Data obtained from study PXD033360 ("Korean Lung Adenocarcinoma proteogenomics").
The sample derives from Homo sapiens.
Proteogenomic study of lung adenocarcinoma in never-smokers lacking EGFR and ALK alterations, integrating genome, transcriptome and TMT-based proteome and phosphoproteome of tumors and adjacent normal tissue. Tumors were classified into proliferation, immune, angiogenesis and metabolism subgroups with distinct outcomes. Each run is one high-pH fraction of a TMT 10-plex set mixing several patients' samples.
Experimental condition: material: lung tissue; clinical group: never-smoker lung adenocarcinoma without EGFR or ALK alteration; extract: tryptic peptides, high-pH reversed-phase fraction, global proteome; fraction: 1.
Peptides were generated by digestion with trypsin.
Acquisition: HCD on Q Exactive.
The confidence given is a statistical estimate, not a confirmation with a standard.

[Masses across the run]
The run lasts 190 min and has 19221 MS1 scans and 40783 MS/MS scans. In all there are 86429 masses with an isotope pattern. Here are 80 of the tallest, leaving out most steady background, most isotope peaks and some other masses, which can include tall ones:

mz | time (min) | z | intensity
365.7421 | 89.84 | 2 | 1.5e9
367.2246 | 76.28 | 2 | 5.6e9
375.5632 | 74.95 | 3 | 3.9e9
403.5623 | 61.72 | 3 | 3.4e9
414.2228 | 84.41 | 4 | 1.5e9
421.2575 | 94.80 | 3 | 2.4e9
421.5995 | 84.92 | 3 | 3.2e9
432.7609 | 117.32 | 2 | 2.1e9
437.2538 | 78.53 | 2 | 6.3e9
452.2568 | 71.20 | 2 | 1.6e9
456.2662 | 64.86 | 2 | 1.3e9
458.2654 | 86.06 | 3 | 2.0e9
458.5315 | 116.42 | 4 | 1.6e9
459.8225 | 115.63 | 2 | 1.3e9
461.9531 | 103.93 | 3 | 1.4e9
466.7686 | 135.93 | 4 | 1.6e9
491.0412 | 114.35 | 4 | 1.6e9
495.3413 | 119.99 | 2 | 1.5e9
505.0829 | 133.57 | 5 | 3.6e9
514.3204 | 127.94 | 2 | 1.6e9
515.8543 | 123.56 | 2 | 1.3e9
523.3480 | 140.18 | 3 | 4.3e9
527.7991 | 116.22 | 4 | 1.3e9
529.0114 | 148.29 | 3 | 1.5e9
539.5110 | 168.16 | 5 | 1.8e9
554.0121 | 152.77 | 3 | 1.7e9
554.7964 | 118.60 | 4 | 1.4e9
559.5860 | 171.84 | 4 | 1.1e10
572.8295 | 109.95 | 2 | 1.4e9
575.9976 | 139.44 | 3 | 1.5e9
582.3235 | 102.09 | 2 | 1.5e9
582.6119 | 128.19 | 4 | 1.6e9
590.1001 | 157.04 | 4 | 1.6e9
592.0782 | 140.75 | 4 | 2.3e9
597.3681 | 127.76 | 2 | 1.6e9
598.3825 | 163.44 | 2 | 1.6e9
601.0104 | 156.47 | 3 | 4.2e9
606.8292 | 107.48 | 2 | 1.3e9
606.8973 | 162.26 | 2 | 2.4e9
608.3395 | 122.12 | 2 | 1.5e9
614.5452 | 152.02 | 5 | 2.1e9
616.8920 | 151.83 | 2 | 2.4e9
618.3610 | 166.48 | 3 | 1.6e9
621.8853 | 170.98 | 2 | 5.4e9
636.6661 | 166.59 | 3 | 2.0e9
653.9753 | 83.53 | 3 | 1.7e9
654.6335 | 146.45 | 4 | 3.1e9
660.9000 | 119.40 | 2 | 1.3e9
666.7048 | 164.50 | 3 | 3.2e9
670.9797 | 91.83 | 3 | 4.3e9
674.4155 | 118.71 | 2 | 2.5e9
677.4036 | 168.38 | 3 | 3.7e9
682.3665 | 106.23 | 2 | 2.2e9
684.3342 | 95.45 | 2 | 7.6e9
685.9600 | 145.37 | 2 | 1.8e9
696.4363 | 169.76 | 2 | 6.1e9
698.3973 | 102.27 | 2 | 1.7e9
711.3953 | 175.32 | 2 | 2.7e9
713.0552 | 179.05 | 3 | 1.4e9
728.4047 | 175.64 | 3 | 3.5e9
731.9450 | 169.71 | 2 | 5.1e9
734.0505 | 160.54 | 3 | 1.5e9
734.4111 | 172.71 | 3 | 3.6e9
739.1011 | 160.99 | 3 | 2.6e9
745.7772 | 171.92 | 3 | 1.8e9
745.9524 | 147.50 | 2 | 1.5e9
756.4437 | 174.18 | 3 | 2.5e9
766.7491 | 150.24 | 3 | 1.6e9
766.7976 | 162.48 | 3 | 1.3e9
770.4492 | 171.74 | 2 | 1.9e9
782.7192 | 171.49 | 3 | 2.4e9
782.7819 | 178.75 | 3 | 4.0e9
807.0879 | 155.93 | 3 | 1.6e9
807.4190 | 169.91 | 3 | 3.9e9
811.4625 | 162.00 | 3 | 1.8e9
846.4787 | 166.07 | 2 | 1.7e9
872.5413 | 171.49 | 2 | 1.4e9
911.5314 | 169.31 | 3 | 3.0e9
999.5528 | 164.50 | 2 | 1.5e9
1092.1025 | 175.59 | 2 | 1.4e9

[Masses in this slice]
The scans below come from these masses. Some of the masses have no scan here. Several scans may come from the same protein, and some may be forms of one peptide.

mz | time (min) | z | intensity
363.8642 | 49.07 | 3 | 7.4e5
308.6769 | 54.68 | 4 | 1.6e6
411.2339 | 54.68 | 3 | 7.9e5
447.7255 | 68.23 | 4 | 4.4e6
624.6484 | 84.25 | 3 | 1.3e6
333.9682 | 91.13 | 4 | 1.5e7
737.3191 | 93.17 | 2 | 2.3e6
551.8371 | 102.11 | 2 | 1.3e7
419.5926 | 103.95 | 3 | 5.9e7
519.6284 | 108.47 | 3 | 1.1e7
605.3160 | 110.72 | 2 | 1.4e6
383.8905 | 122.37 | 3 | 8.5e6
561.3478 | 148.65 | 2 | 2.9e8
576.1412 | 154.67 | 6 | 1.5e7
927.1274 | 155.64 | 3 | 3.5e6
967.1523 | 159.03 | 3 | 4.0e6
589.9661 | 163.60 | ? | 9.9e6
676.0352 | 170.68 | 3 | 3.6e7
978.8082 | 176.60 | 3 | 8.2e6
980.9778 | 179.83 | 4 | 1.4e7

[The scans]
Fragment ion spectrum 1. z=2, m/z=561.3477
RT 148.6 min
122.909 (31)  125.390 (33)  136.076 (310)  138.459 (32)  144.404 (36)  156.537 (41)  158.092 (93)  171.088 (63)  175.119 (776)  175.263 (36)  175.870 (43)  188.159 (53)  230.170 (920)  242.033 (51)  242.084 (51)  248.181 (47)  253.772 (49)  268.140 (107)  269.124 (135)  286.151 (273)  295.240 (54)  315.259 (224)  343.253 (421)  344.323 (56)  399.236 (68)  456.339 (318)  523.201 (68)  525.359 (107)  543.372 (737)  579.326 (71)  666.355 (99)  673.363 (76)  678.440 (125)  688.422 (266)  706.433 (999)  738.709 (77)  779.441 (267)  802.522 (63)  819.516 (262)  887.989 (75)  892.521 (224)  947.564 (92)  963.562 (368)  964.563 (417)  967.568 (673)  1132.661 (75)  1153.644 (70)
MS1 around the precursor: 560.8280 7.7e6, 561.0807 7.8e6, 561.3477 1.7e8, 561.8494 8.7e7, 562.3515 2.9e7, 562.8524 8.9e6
ID: [+229.1629]-LLSYIQR (secure)
Annotated peaks: 136.08 (Imm-Y), 158.09 (y1-NH3+), 175.12 (y1+), 230.17 (cleaved tag), 286.15 (y2-NH3+), 315.26 (a1+), 343.25 (b1+), 399.24 (y3-NH3+), 456.34 (b2+), 525.36 (b3-H2O+), 543.37 (b3+), 579.33 (y4+), 666.36 (y5+), 678.44 (a4+), 688.42 (b4-H2O+), 706.43 (b4+), 779.44 (y6+), 819.52 (b5+), 947.56 (b6+)

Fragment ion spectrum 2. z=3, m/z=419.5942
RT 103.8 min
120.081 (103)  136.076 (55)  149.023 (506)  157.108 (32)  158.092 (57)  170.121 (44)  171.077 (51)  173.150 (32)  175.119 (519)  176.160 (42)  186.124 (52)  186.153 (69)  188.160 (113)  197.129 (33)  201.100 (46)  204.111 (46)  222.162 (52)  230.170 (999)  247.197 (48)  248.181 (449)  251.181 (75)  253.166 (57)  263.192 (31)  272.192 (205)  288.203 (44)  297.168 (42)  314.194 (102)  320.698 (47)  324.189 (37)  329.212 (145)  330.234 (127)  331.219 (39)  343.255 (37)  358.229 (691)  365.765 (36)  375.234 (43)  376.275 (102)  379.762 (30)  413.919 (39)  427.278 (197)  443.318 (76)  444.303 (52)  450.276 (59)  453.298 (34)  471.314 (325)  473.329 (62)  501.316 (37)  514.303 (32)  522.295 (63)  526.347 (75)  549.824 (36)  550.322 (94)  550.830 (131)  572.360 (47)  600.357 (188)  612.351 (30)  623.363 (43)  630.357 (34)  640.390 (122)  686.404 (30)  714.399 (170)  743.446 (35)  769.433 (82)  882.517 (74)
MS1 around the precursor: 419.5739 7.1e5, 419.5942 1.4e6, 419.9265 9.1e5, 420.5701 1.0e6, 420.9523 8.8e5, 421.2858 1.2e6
ID: [+229.1629]-QIENVLRR (secure)
Annotated peaks: 157.11 (y1-H2O+), 158.09 (y1-NH3+), 175.12 (y1+), 230.17 (cleaved tag), 272.19 (y4++), 314.19 (y2-NH3+), 320.70 (y5-NH3++), 329.21 (y5++), 330.23 (a1+), 331.22 (y2+), 358.23 (b1+), 413.92 (parent-NH3+++), 427.28 (y3-NH3+), 443.32 (a2+), 444.30 (y3+), 450.28 (y7++), 453.30 (b2-H2O+), 471.31 (b2+), 526.35 (y4-NH3+), 572.36 (a3+), 600.36 (b3+), 640.39 (y5-NH3+), 686.40 (a4+), 714.40 (b4+), 769.43 (y6-NH3+), 882.52 (y7-NH3+)

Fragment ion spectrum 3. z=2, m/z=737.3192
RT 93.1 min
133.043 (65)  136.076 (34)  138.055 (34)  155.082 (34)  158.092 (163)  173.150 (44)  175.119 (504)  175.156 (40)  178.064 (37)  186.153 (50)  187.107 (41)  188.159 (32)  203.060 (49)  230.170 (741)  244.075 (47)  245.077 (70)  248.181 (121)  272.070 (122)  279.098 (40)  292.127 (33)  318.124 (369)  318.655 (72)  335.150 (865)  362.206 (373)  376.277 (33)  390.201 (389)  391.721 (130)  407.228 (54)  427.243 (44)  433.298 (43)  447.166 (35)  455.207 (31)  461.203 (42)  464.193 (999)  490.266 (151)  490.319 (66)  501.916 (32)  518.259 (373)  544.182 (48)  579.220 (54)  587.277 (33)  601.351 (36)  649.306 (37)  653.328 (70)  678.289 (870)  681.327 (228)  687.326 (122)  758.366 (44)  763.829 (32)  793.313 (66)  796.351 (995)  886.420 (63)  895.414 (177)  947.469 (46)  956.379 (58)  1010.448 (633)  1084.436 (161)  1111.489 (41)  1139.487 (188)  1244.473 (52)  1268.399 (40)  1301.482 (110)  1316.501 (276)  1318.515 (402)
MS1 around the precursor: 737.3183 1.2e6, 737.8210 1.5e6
ID: [+229.1629]-C[+57.0215]QYDVDEC[+57.0215]R (secure)
Annotated peaks: 133.04 (Imm-C(cam)), 136.08 (Imm-Y), 158.09 (y1-NH3+), 175.12 (y1+), 230.17 (cleaved tag), 245.08 (int DE), 279.10 (int YD), 292.13 (int QY), 318.12 (y2-NH3+), 335.15 (y2+), 362.21 (a1+), 390.20 (b1+), 447.17 (y3-NH3+), 464.19 (y3+), 490.27 (a2+), 518.26 (b2+), 579.22 (y4+), 653.33 (a3+), 678.29 (y5+), 681.33 (b3+), 793.31 (y6+), 796.35 (b4+), 895.41 (b5+), 956.38 (y7+), 1010.45 (b6+), 1084.44 (y8+), 1111.49 (a7+), 1139.49 (b7+)

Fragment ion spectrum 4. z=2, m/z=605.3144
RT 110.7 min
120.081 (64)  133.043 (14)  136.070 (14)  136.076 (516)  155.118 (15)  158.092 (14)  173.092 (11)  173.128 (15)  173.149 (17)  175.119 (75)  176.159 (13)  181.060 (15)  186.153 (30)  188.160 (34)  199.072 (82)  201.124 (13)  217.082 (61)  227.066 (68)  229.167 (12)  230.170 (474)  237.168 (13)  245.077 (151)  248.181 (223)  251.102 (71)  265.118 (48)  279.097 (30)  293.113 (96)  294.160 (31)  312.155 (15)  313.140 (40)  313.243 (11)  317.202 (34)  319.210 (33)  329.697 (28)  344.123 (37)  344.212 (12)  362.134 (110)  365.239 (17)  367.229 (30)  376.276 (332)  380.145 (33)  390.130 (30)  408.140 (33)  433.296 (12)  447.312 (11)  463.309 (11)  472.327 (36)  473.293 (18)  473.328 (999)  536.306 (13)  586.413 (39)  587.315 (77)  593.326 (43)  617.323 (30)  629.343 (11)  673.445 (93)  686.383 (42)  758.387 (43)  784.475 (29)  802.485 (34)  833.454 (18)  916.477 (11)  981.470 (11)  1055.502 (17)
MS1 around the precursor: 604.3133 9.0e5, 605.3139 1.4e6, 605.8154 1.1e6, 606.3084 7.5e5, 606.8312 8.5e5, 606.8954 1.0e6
ID: EDYESLPK[+229.1629] (secure)
Annotated peaks: 136.08 (Imm-Y), 173.13 (int SL-CO), 201.12 (int SL), 217.08 (a2+), 227.07 (b2-H2O+), 230.17 (cleaved tag), 245.08 (b2+), 251.10 (int DY-CO), 265.12 (int YE-CO), 279.10 (int DY), 293.11 (int YE), 376.28 (y1+), 380.15 (a3+), 390.13 (b3-H2O+), 408.14 (b3+), 473.33 (y2+), 586.41 (y3+), 673.45 (y4+), 784.48 (y5-H2O+), 802.49 (y5+)

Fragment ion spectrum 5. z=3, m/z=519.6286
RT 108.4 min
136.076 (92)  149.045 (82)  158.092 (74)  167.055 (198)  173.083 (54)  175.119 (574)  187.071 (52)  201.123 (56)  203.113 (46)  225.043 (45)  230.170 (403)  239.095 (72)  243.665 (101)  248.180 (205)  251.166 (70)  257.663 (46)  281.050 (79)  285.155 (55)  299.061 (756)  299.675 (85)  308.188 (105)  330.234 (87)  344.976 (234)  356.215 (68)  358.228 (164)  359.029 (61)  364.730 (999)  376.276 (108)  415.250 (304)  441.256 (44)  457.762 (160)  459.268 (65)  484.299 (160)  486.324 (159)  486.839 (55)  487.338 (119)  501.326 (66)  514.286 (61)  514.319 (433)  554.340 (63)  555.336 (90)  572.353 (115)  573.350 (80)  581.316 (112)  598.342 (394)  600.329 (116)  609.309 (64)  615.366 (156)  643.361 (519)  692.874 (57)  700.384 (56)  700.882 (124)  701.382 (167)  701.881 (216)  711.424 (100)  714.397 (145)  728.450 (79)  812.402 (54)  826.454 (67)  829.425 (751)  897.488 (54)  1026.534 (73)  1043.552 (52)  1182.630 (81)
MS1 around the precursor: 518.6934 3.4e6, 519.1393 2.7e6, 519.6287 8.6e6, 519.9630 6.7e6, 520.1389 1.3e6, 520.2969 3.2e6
ID: [+229.1629]-QGVEADINGLRR (secure)
Annotated peaks: 158.09 (y1-NH3+), 175.12 (y1+), 187.07 (int AD), 230.17 (cleaved tag), 251.17 (y4++), 285.16 (int ING), 299.68 (y5-NH3++), 308.19 (y5++), 330.23 (a1+), 356.22 (y6-NH3++), 358.23 (b1+), 364.73 (y6++), 415.25 (b2+), 441.26 (int NGLR), 457.76 (y8++), 484.30 (y4-NH3+), 486.32 (a3+), 501.33 (y4+), 514.32 (b3+), 598.34 (y5-NH3+), 600.33 (y11++), 615.37 (y5+), 643.36 (b4+), 711.42 (y6-NH3+), 714.40 (b5+), 728.45 (y6+), 812.40 (b6-NH3+), 826.45 (y7-NH3+), 829.43 (b6+), 897.49 (y8-NH3+), 1026.53 (y9-NH3+), 1043.55 (y9+), 1182.63 (y11-NH3+)

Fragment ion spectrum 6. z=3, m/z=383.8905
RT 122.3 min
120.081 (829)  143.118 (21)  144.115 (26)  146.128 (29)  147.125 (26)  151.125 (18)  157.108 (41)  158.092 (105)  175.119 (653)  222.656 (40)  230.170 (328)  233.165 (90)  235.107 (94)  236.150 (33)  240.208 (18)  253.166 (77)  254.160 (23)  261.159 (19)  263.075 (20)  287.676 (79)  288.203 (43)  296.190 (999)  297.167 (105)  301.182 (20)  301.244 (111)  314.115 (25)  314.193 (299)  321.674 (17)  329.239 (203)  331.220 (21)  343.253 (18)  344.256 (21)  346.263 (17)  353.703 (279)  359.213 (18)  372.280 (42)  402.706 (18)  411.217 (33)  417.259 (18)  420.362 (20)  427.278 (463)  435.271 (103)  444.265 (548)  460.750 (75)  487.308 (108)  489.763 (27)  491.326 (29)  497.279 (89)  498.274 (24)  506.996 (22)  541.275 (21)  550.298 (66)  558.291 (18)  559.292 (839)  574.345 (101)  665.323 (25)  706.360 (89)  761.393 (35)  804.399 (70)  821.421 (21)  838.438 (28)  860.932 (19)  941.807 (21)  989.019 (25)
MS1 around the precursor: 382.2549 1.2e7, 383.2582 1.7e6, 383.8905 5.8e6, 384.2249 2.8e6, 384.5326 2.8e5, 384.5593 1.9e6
ID: [+229.1629]-VDDFLRR (secure)
Annotated peaks: 120.08 (Imm-F), 157.11 (y1-H2O+), 158.09 (y1-NH3+), 175.12 (y1+), 222.66 (y3++), 230.17 (cleaved tag), 233.17 (int FL-CO), 261.16 (int FL), 287.68 (y4-NH3++), 296.19 (y4++), 301.24 (a1+), 314.19 (y2-NH3+), 329.24 (b1+), 331.22 (y2+), 353.70 (y5++), 402.71 (y6-NH3++), 411.22 (y6++), 417.26 (int FLR), 427.28 (y3-NH3+), 444.27 (b2+), 559.29 (b3+), 574.35 (y4-NH3+), 706.36 (b4+), 804.40 (y6-NH3+), 821.42 (y6+)

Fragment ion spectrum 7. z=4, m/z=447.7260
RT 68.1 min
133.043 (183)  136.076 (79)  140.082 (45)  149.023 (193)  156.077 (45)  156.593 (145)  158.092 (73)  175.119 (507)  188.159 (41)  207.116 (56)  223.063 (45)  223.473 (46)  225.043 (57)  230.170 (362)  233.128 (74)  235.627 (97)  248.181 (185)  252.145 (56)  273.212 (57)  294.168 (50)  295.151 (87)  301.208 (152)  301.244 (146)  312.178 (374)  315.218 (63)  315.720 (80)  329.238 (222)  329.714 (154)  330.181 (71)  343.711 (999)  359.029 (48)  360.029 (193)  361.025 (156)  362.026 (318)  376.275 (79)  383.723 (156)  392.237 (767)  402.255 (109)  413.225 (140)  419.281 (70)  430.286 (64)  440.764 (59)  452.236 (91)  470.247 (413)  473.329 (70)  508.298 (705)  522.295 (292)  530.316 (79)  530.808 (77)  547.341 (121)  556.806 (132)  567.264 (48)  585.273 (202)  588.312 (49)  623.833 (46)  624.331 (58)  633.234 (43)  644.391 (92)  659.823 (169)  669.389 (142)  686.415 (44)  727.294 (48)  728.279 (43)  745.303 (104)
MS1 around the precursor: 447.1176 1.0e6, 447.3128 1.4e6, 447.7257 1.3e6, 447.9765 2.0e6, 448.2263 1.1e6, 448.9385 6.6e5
ID: [+229.1629]-ATQRPPYC[+57.0215]DGTHR (secure)
Annotated peaks: 133.04 (Imm-C(cam)), 136.08 (Imm-Y), 156.59 (y2++), 158.09 (y1-NH3+), 175.12 (y1+), 207.12 (y3++), 230.17 (cleaved tag), 235.63 (y4++), 273.21 (a1+), 294.17 (y2-H2O+), 295.15 (y2-NH3+), 301.21 (b1+), 312.18 (y2+), 343.71 (b4++), 383.72 (b5-NH3++), 392.24 (b5++), 402.26 (b2+), 413.23 (y3+), 440.76 (b6++), 452.24 (y4-H2O+), 470.25 (y4+), 522.30 (b7++), 530.32 (b3+), 567.26 (y5-H2O+), 585.27 (y5+), 633.23 (int PPYC[+57.0215]D), 659.82 (b9++), 669.39 (b4-NH3+), 686.42 (b4+), 727.29 (y6-H2O+), 728.28 (y6-NH3+), 745.30 (y6+)

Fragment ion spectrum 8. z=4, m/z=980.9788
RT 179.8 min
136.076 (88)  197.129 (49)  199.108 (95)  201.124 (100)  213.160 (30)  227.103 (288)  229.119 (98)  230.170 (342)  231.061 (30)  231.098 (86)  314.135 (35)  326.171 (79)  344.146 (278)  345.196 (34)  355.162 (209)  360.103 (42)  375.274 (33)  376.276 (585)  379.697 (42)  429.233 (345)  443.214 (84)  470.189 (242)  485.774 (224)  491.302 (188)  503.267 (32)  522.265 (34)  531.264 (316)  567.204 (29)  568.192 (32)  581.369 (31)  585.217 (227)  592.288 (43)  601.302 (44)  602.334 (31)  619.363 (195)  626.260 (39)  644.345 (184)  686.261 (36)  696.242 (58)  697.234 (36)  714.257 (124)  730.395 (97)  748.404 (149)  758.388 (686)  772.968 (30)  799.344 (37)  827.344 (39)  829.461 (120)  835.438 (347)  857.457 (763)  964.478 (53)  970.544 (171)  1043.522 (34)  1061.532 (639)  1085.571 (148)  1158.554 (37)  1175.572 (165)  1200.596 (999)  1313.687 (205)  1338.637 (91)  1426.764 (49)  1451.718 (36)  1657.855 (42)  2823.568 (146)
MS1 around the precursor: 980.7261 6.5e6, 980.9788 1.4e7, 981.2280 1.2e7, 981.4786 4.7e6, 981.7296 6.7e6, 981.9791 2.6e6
ID: [+229.1629]-DGELNVLDDILTEVPEQDDELYNPESEQDK[+229.1629] with an M+1 precursor (secure)
Annotated peaks: 136.08 (Imm-Y), 197.13 (int VP), 199.11 (int PE-CO), 201.12 (int LD-CO), 213.16 (int VL), 227.10 (int PE), 229.12 (int LD), 230.17 (cleaved tag), 231.06 (int DD), 231.10 (int TE), 314.14 (int PES), 326.17 (int EVP), 344.15 (int LDD), 345.20 (b1+), 355.16 (int PEQ), 360.10 (int DDE), 376.28 (y1+), 443.21 (int VLDD), 470.19 (int PEQD), 491.30 (y2+), 503.27 (a3+), 522.27 (y7-H2O++), 531.26 (b3+), 585.22 (int PEQDD), 602.33 (y3-NH3+), 619.36 (y3+), 644.35 (b4+), 686.26 (int PESEQD), 714.26 (int PEQDDE), 730.40 (y4-H2O+), 748.40 (y4+), 758.39 (b5+), 829.46 (a6+), 835.44 (y5+), 857.46 (b6+), 964.48 (y6+), 970.54 (b7+), 1043.52 (y7-H2O+), 1061.53 (y7+), 1085.57 (b8+), 1158.55 (y8-NH3+), 1175.57 (y8+), 1200.60 (b9+), 1313.69 (b10+), 1338.64 (y9+), 1426.76 (b11+), 1451.72 (y10+)

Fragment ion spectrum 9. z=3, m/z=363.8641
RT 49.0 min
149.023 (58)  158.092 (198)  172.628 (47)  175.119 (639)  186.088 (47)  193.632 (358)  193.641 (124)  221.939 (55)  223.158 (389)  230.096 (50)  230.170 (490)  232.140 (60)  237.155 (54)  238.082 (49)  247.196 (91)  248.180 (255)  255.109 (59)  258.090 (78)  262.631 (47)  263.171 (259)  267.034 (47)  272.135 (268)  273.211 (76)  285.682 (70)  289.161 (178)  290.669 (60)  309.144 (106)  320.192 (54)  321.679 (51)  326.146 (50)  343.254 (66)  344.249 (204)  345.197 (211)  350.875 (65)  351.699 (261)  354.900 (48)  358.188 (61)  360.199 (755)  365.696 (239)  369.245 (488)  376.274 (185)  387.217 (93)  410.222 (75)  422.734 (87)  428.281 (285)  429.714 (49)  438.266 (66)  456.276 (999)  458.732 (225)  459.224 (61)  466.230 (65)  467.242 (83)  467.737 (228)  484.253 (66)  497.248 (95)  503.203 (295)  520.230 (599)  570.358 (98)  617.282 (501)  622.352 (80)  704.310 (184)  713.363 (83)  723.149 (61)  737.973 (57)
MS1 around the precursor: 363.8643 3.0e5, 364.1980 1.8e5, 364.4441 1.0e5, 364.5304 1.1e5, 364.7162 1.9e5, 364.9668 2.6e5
ID: [+229.1629]-RSPC[+57.0215]ANR (secure)
Annotated peaks: 158.09 (y1-NH3+), 175.12 (y1+), 186.09 (int AN), 193.64 (b1++), 230.10 (int PC[+57.0215]-CO), 230.17 (cleaved tag), 237.16 (b2++), 258.09 (int PC[+57.0215]), 272.14 (y2-NH3+), 285.68 (b3++), 289.16 (y2+), 309.14 (y5++), 358.19 (parent-NH3+++), 360.20 (y3+), 365.70 (b4++), 456.28 (b2-NH3+), 503.20 (y4-NH3+), 520.23 (y4+), 570.36 (b3+), 617.28 (y5+), 704.31 (y6+), 713.36 (b4-NH3+)

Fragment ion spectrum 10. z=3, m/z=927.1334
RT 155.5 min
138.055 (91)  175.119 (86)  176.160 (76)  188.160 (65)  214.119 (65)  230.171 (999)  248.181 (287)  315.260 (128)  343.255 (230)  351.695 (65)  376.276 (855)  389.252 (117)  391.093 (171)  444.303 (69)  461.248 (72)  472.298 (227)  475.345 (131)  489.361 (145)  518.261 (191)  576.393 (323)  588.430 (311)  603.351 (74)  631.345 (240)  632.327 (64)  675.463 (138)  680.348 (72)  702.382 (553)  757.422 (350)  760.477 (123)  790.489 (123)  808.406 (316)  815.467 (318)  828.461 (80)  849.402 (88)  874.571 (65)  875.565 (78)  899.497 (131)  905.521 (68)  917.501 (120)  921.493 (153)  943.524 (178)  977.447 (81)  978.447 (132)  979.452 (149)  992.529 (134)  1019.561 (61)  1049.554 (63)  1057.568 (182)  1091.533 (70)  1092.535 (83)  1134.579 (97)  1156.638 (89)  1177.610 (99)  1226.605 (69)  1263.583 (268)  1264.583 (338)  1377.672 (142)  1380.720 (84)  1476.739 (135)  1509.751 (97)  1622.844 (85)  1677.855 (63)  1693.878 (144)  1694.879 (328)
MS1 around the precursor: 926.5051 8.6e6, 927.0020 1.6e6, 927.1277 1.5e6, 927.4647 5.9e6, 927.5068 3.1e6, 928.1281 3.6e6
ID: [+229.1629]-EFSSQLAGQVNVEM[+15.9949]DAAPGVDLTR (secure)
Annotated peaks: 175.12 (y1+), 230.17 (cleaved tag), 389.25 (y3+), 603.35 (y5+), 680.35 (b4+), 757.42 (y7+), 808.41 (b5+), 828.46 (y8+), 899.50 (y9+), 921.49 (b6+), 992.53 (b7+), 1049.55 (b8+), 1177.61 (b9+), 1226.61 (y12-CH4SO+)
Probable co-eluting peptide: [+229.1629]-C[+57.0215]QLALQNVC[+57.0215]DDVDNDDVSLK[+229.1629] (3+), giving 376.28 (y1+), 489.36 (y2+), 518.26 (b2+), 576.39 (y3+), 631.35 (b3+), 675.46 (y4+), 702.38 (b4+), 790.49 (y5+), 815.47 (b5+), 905.52 (y6+), 943.52 (b6+), 1019.56 (y7+), 1057.57 (b7+), 1156.64 (b8+)

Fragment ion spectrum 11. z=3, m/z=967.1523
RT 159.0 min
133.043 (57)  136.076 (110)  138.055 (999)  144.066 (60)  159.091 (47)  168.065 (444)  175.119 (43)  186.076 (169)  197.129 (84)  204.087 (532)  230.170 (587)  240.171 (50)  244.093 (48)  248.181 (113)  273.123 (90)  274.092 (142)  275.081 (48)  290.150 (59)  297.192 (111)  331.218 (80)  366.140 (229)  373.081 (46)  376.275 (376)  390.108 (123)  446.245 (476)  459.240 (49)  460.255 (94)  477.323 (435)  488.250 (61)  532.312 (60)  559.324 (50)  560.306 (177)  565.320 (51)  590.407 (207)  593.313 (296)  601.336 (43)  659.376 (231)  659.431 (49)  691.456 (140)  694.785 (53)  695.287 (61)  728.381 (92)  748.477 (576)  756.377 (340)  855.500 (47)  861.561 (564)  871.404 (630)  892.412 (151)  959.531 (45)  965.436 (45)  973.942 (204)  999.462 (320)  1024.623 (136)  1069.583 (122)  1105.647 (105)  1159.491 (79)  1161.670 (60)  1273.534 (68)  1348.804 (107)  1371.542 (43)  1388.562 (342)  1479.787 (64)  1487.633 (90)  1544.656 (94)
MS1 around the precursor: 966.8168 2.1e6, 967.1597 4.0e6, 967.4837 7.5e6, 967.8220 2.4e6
ID: [+229.1629]-TDFYDQC[+57.0215]NDVGLM[+15.9949]AYLGTITK[+229.1629] (probable)
Annotated peaks: 133.04 (Imm-C(cam)), 136.08 (Imm-Y), 230.17 (cleaved tag), 244.09 (int DQ), 275.08 (int C[+57.0215]N), 331.22 (b1+), 376.28 (y1+), 390.11 (int C[+57.0215]ND), 446.25 (b2+), 477.32 (y2+), 565.32 (a3+), 590.41 (y3+), 593.31 (b3+), 691.46 (y4+), 728.38 (a4+), 748.48 (y5+), 756.38 (b4+), 861.56 (y6+), 871.40 (b5+), 999.46 (b6+), 1024.62 (y7+), 1159.49 (b7+), 1273.53 (b8+), 1348.80 (y11-CH4SO+), 1371.54 (b9-NH3+), 1388.56 (b9+), 1487.63 (b10+), 1544.66 (b11+)

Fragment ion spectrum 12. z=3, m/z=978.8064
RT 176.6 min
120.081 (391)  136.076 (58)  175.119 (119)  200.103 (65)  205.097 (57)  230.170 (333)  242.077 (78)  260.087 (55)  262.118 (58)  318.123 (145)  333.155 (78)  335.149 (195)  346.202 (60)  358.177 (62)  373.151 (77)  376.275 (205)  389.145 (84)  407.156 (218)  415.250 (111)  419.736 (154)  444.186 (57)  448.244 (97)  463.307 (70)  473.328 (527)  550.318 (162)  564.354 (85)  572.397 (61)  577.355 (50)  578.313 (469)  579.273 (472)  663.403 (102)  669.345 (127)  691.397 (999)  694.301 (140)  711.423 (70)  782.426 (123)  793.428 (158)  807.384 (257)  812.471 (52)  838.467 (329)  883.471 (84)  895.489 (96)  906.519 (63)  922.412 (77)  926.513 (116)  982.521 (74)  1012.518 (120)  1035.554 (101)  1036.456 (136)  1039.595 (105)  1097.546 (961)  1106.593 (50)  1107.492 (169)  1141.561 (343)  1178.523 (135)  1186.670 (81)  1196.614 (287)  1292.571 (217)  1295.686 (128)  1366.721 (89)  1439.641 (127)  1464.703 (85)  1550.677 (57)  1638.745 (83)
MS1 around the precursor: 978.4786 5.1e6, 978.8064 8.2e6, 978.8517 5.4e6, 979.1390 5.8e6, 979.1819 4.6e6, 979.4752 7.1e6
ID: [+229.1629]-GAGYLFGSDVVAQFNAANDIDMIC[+57.0215]R with an M+1 precursor (secure)
Annotated peaks: 120.08 (Imm-F), 136.08 (Imm-Y), 175.12 (y1+), 200.10 (int AQ), 205.10 (int FG), 230.17 (cleaved tag), 242.08 (int GSD-H2O), 260.09 (int GSD), 262.12 (int FN), 318.12 (y2-NH3+), 333.16 (int FNA), 335.15 (y2+), 407.16 (int FGSD), 415.25 (b3+), 550.32 (a4+), 578.31 (b4+), 579.27 (y4+), 663.40 (a5+), 691.40 (b5+), 694.30 (y5+), 807.38 (y6+), 838.47 (b6+), 895.49 (b7+), 922.41 (y7+), 982.52 (b8+), 1036.46 (y8+), 1097.55 (b9+), 1107.49 (y9+), 1178.52 (y10+), 1196.61 (b10+), 1292.57 (y11+), 1295.69 (b11+), 1366.72 (b12+), 1439.64 (y12+), 1550.68 (y13-NH3+), 1638.75 (y14+)

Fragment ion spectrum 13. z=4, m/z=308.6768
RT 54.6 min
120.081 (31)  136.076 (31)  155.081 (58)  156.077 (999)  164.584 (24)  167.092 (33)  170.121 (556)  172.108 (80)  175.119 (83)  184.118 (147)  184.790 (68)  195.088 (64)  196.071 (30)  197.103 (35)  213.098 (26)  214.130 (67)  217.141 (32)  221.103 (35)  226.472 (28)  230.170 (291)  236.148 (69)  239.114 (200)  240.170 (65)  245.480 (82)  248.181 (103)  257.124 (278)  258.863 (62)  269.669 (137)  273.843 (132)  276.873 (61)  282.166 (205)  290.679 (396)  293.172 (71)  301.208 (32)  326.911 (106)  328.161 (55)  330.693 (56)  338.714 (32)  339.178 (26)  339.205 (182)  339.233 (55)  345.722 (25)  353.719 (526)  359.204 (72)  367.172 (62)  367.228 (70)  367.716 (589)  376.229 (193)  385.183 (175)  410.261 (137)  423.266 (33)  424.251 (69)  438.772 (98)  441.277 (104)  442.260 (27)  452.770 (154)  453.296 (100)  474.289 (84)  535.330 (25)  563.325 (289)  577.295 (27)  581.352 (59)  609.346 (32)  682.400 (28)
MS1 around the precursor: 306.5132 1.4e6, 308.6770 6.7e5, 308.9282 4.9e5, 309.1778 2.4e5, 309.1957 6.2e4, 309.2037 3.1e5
ID: [+229.1629]-HGRPGIGATH (secure)
Annotated peaks: 155.08 (int PG), 156.08 (y1+), 164.58 (y3++), 184.12 (b1++), 214.13 (int GR), 226.47 (b4+++), 230.17 (cleaved tag), 239.11 (y2-H2O+), 245.48 (b5+++), 257.12 (y2+), 282.17 (b3-NH3++), 290.68 (b3++), 328.16 (y3+), 330.69 (b4-NH3++), 339.21 (b4++), 339.23 (a1+), 359.20 (b5-NH3++), 367.17 (y4-H2O+), 367.23 (b1+), 367.72 (b5++), 385.18 (y4+), 424.25 (b2+), 452.77 (b7++), 563.33 (b3-NH3+)

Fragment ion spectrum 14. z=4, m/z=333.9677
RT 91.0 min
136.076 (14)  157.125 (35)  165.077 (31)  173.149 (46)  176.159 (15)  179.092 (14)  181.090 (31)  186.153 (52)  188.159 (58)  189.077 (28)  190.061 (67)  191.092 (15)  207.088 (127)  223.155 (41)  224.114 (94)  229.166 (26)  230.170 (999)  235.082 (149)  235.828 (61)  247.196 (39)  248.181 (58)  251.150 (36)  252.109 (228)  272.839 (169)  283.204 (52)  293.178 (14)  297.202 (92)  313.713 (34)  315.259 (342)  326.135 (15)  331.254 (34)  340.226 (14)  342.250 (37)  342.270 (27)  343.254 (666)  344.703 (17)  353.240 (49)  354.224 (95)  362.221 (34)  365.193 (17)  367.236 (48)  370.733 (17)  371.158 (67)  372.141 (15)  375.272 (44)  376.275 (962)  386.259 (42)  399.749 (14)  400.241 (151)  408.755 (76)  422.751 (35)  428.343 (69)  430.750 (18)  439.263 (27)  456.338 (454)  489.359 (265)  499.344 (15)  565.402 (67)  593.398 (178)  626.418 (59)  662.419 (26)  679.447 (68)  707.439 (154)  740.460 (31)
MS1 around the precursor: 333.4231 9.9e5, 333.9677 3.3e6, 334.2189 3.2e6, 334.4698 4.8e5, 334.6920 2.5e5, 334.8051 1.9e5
ID: [+229.1629]-LLHNHLK[+229.1629] (secure)
Annotated peaks: 223.16 (int LH-CO), 224.11 (int HN-CO), 230.17 (cleaved tag), 251.15 (int LH), 252.11 (int HN), 293.18 (y5+++), 297.20 (b3++), 313.71 (y3++), 315.26 (a1+), 343.25 (b1+), 354.22 (b4++), 362.22 (y4-NH3++), 365.19 (int LHN), 370.73 (y4++), 376.28 (y1+), 422.75 (b5++), 428.34 (a2+), 430.75 (y5-NH3++), 439.26 (y5++), 456.34 (b2+), 489.36 (y2+), 565.40 (a3+), 593.40 (b3+), 626.42 (y3+), 679.45 (a4+), 707.44 (b4+), 740.46 (y4+)

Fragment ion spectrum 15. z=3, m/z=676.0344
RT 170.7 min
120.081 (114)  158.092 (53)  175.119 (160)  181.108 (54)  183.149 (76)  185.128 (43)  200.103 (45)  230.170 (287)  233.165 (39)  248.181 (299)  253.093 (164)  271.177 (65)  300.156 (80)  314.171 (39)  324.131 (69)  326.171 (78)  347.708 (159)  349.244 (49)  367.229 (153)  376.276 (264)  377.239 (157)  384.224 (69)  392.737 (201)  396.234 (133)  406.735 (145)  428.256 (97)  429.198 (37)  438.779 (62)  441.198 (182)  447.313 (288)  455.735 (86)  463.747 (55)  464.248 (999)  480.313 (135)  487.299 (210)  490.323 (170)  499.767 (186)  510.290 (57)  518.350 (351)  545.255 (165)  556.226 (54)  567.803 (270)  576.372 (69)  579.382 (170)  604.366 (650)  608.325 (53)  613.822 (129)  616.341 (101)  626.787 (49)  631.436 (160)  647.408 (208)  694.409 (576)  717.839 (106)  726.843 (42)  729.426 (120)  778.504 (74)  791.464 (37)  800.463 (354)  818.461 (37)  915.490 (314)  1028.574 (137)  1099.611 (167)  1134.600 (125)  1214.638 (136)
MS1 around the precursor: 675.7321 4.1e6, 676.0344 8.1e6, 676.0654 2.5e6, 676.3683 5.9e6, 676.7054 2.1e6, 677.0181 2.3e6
ID: [+229.1629]-FLNAHDAIDALEAQLR (secure)
Annotated peaks: 120.08 (Imm-F), 158.09 (y1-NH3+), 175.12 (y1+), 185.13 (int AI), 200.10 (int AQ), 230.17 (cleaved tag), 253.09 (int HD), 271.18 (y2-NH3+), 300.16 (int DAI), 314.17 (int ALE), 324.13 (int AHD), 349.24 (a1+), 377.24 (b1+), 406.74 (b5++), 429.20 (int DALE), 455.74 (b6-NH3++), 464.25 (b6++), 487.30 (y4+), 490.32 (b2+), 499.77 (b7++), 576.37 (a3+), 604.37 (b3+), 613.82 (b9++), 616.34 (y5+), 729.43 (y6+), 800.46 (y7+), 915.49 (y8+), 1028.57 (y9+), 1099.61 (y10+), 1214.64 (y11+)

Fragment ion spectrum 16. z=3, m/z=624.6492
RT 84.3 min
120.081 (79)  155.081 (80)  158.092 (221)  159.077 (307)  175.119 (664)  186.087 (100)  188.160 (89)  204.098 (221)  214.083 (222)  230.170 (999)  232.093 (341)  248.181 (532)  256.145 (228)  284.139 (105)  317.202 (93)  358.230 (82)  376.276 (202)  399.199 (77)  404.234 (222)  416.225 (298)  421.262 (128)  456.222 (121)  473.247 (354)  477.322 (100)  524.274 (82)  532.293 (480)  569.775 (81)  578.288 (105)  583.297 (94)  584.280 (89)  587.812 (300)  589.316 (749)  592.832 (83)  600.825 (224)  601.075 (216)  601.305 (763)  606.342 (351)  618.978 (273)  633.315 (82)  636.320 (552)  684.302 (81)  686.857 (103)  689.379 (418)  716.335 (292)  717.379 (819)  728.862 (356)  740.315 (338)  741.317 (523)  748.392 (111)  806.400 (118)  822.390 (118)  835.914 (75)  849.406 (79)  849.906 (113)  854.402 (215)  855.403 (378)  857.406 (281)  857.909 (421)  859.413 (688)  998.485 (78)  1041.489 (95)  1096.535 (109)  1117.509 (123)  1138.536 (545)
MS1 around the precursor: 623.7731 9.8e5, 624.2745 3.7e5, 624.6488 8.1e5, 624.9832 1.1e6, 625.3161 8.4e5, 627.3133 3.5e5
ID: [+229.1629]-SSQGQPWRDQGPGSR (secure)
Annotated peaks: 155.08 (int GP), 158.09 (y1-NH3+), 175.12 (y1+), 186.09 (int QG), 230.17 (cleaved tag), 256.15 (int PW-CO), 284.14 (int PW), 317.20 (b1+), 399.20 (y4-NH3+), 404.23 (b2+), 416.23 (y4+), 456.22 (y5-NH3+), 473.25 (y5+), 532.29 (b3+), 569.78 (y10-NH3++), 578.29 (y10++), 583.30 (y6-H2O+), 584.28 (y6-NH3+), 589.32 (b4+), 601.31 (y6+), 618.98 (parent-NH3+++), 633.32 (y11-H2O++), 636.32 (b9++), 689.38 (a5+), 716.34 (y7+), 717.38 (b5+), 728.86 (b11++), 849.41 (b14++), 849.91 (b14++ iso1), 855.40 (y8-NH3+), 1041.49 (y9-NH3+), 1138.54 (y10-NH3+)

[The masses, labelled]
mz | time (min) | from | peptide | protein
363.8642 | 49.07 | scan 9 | [+229.1629]-RSPC[+57.0215]ANR | MEGF6
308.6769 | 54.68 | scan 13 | [+229.1629]-HGRPGIGATH | RPS15
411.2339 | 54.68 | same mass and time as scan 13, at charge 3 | [+229.1629]-HGRPGIGATH | RPS15
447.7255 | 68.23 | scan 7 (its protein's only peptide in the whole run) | [+229.1629]-ATQRPPYC[+57.0215]DGTHR | CISD3 (rests on one peptide)
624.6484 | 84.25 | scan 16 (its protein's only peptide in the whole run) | [+229.1629]-SSQGQPWRDQGPGSR | FAM120B (rests on one peptide)
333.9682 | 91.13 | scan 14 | [+229.1629]-LLHNHLK[+229.1629] | CLASP1
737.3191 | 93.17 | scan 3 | [+229.1629]-C[+57.0215]QYDVDEC[+57.0215]R | MEGF6
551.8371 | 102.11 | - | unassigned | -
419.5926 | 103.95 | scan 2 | [+229.1629]-QIENVLRR | EIF2S2
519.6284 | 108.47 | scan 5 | [+229.1629]-QGVEADINGLRR | KRT15 (or a close relative), a contaminant
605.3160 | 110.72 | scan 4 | EDYESLPK[+229.1629] | SAMHD1
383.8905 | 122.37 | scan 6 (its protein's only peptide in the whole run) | [+229.1629]-VDDFLRR | YTHDC1 (rests on one peptide)
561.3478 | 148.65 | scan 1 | [+229.1629]-LLSYIQR | SAMHD1
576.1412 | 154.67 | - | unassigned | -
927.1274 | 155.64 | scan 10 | [+229.1629]-EFSSQLAGQVNVEM[+15.9949]DAAPGVDLTR | KRT15 (or a close relative), a contaminant
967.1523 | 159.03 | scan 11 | [+229.1629]-TDFYDQC[+57.0215]NDVGLM[+15.9949]AYLGTITK[+229.1629] | COPS6
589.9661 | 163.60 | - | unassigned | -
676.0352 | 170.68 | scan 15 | [+229.1629]-FLNAHDAIDALEAQLR | TEP1
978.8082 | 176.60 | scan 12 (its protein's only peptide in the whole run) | [+229.1629]-GAGYLFGSDVVAQFNAANDIDMIC[+57.0215]R with an M+1 precursor | PPP4C (rests on one peptide)
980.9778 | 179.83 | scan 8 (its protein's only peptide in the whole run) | [+229.1629]-DGELNVLDDILTEVPEQDDELYNPESEQDK[+229.1629] with an M+1 precursor | YTHDC1 (rests on one peptide)

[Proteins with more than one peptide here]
- Scans 1 and 4: 2 peptides of Deoxynucleoside triphosphate triphosphohydrolase SAMHD1 (SAMHD1, Q9Y3Z3). These scans cover residues 100-106 and 471-478 of its 626 residues.
- Scans 3 and 9: 2 peptides of Multiple epidermal growth factor-like domains protein 6 (MEGF6, O75095). These scans cover residues 158-166 and 245-251 of its 1541 residues.
- Scans 5 and 10: 2 peptides of Keratin, type I cytoskeletal 15 (KRT15, P19012), a common contaminant. These scans cover residues 203-214 and 250-273 of its 456 residues. 1 of the peptides could also come from a close relative.
- Scans 6 and 8: 2 peptides of YTH domain-containing protein 1 (YTHDC1, Q96MU7). These scans cover residues 10-39 and 660-666 of its 727 residues.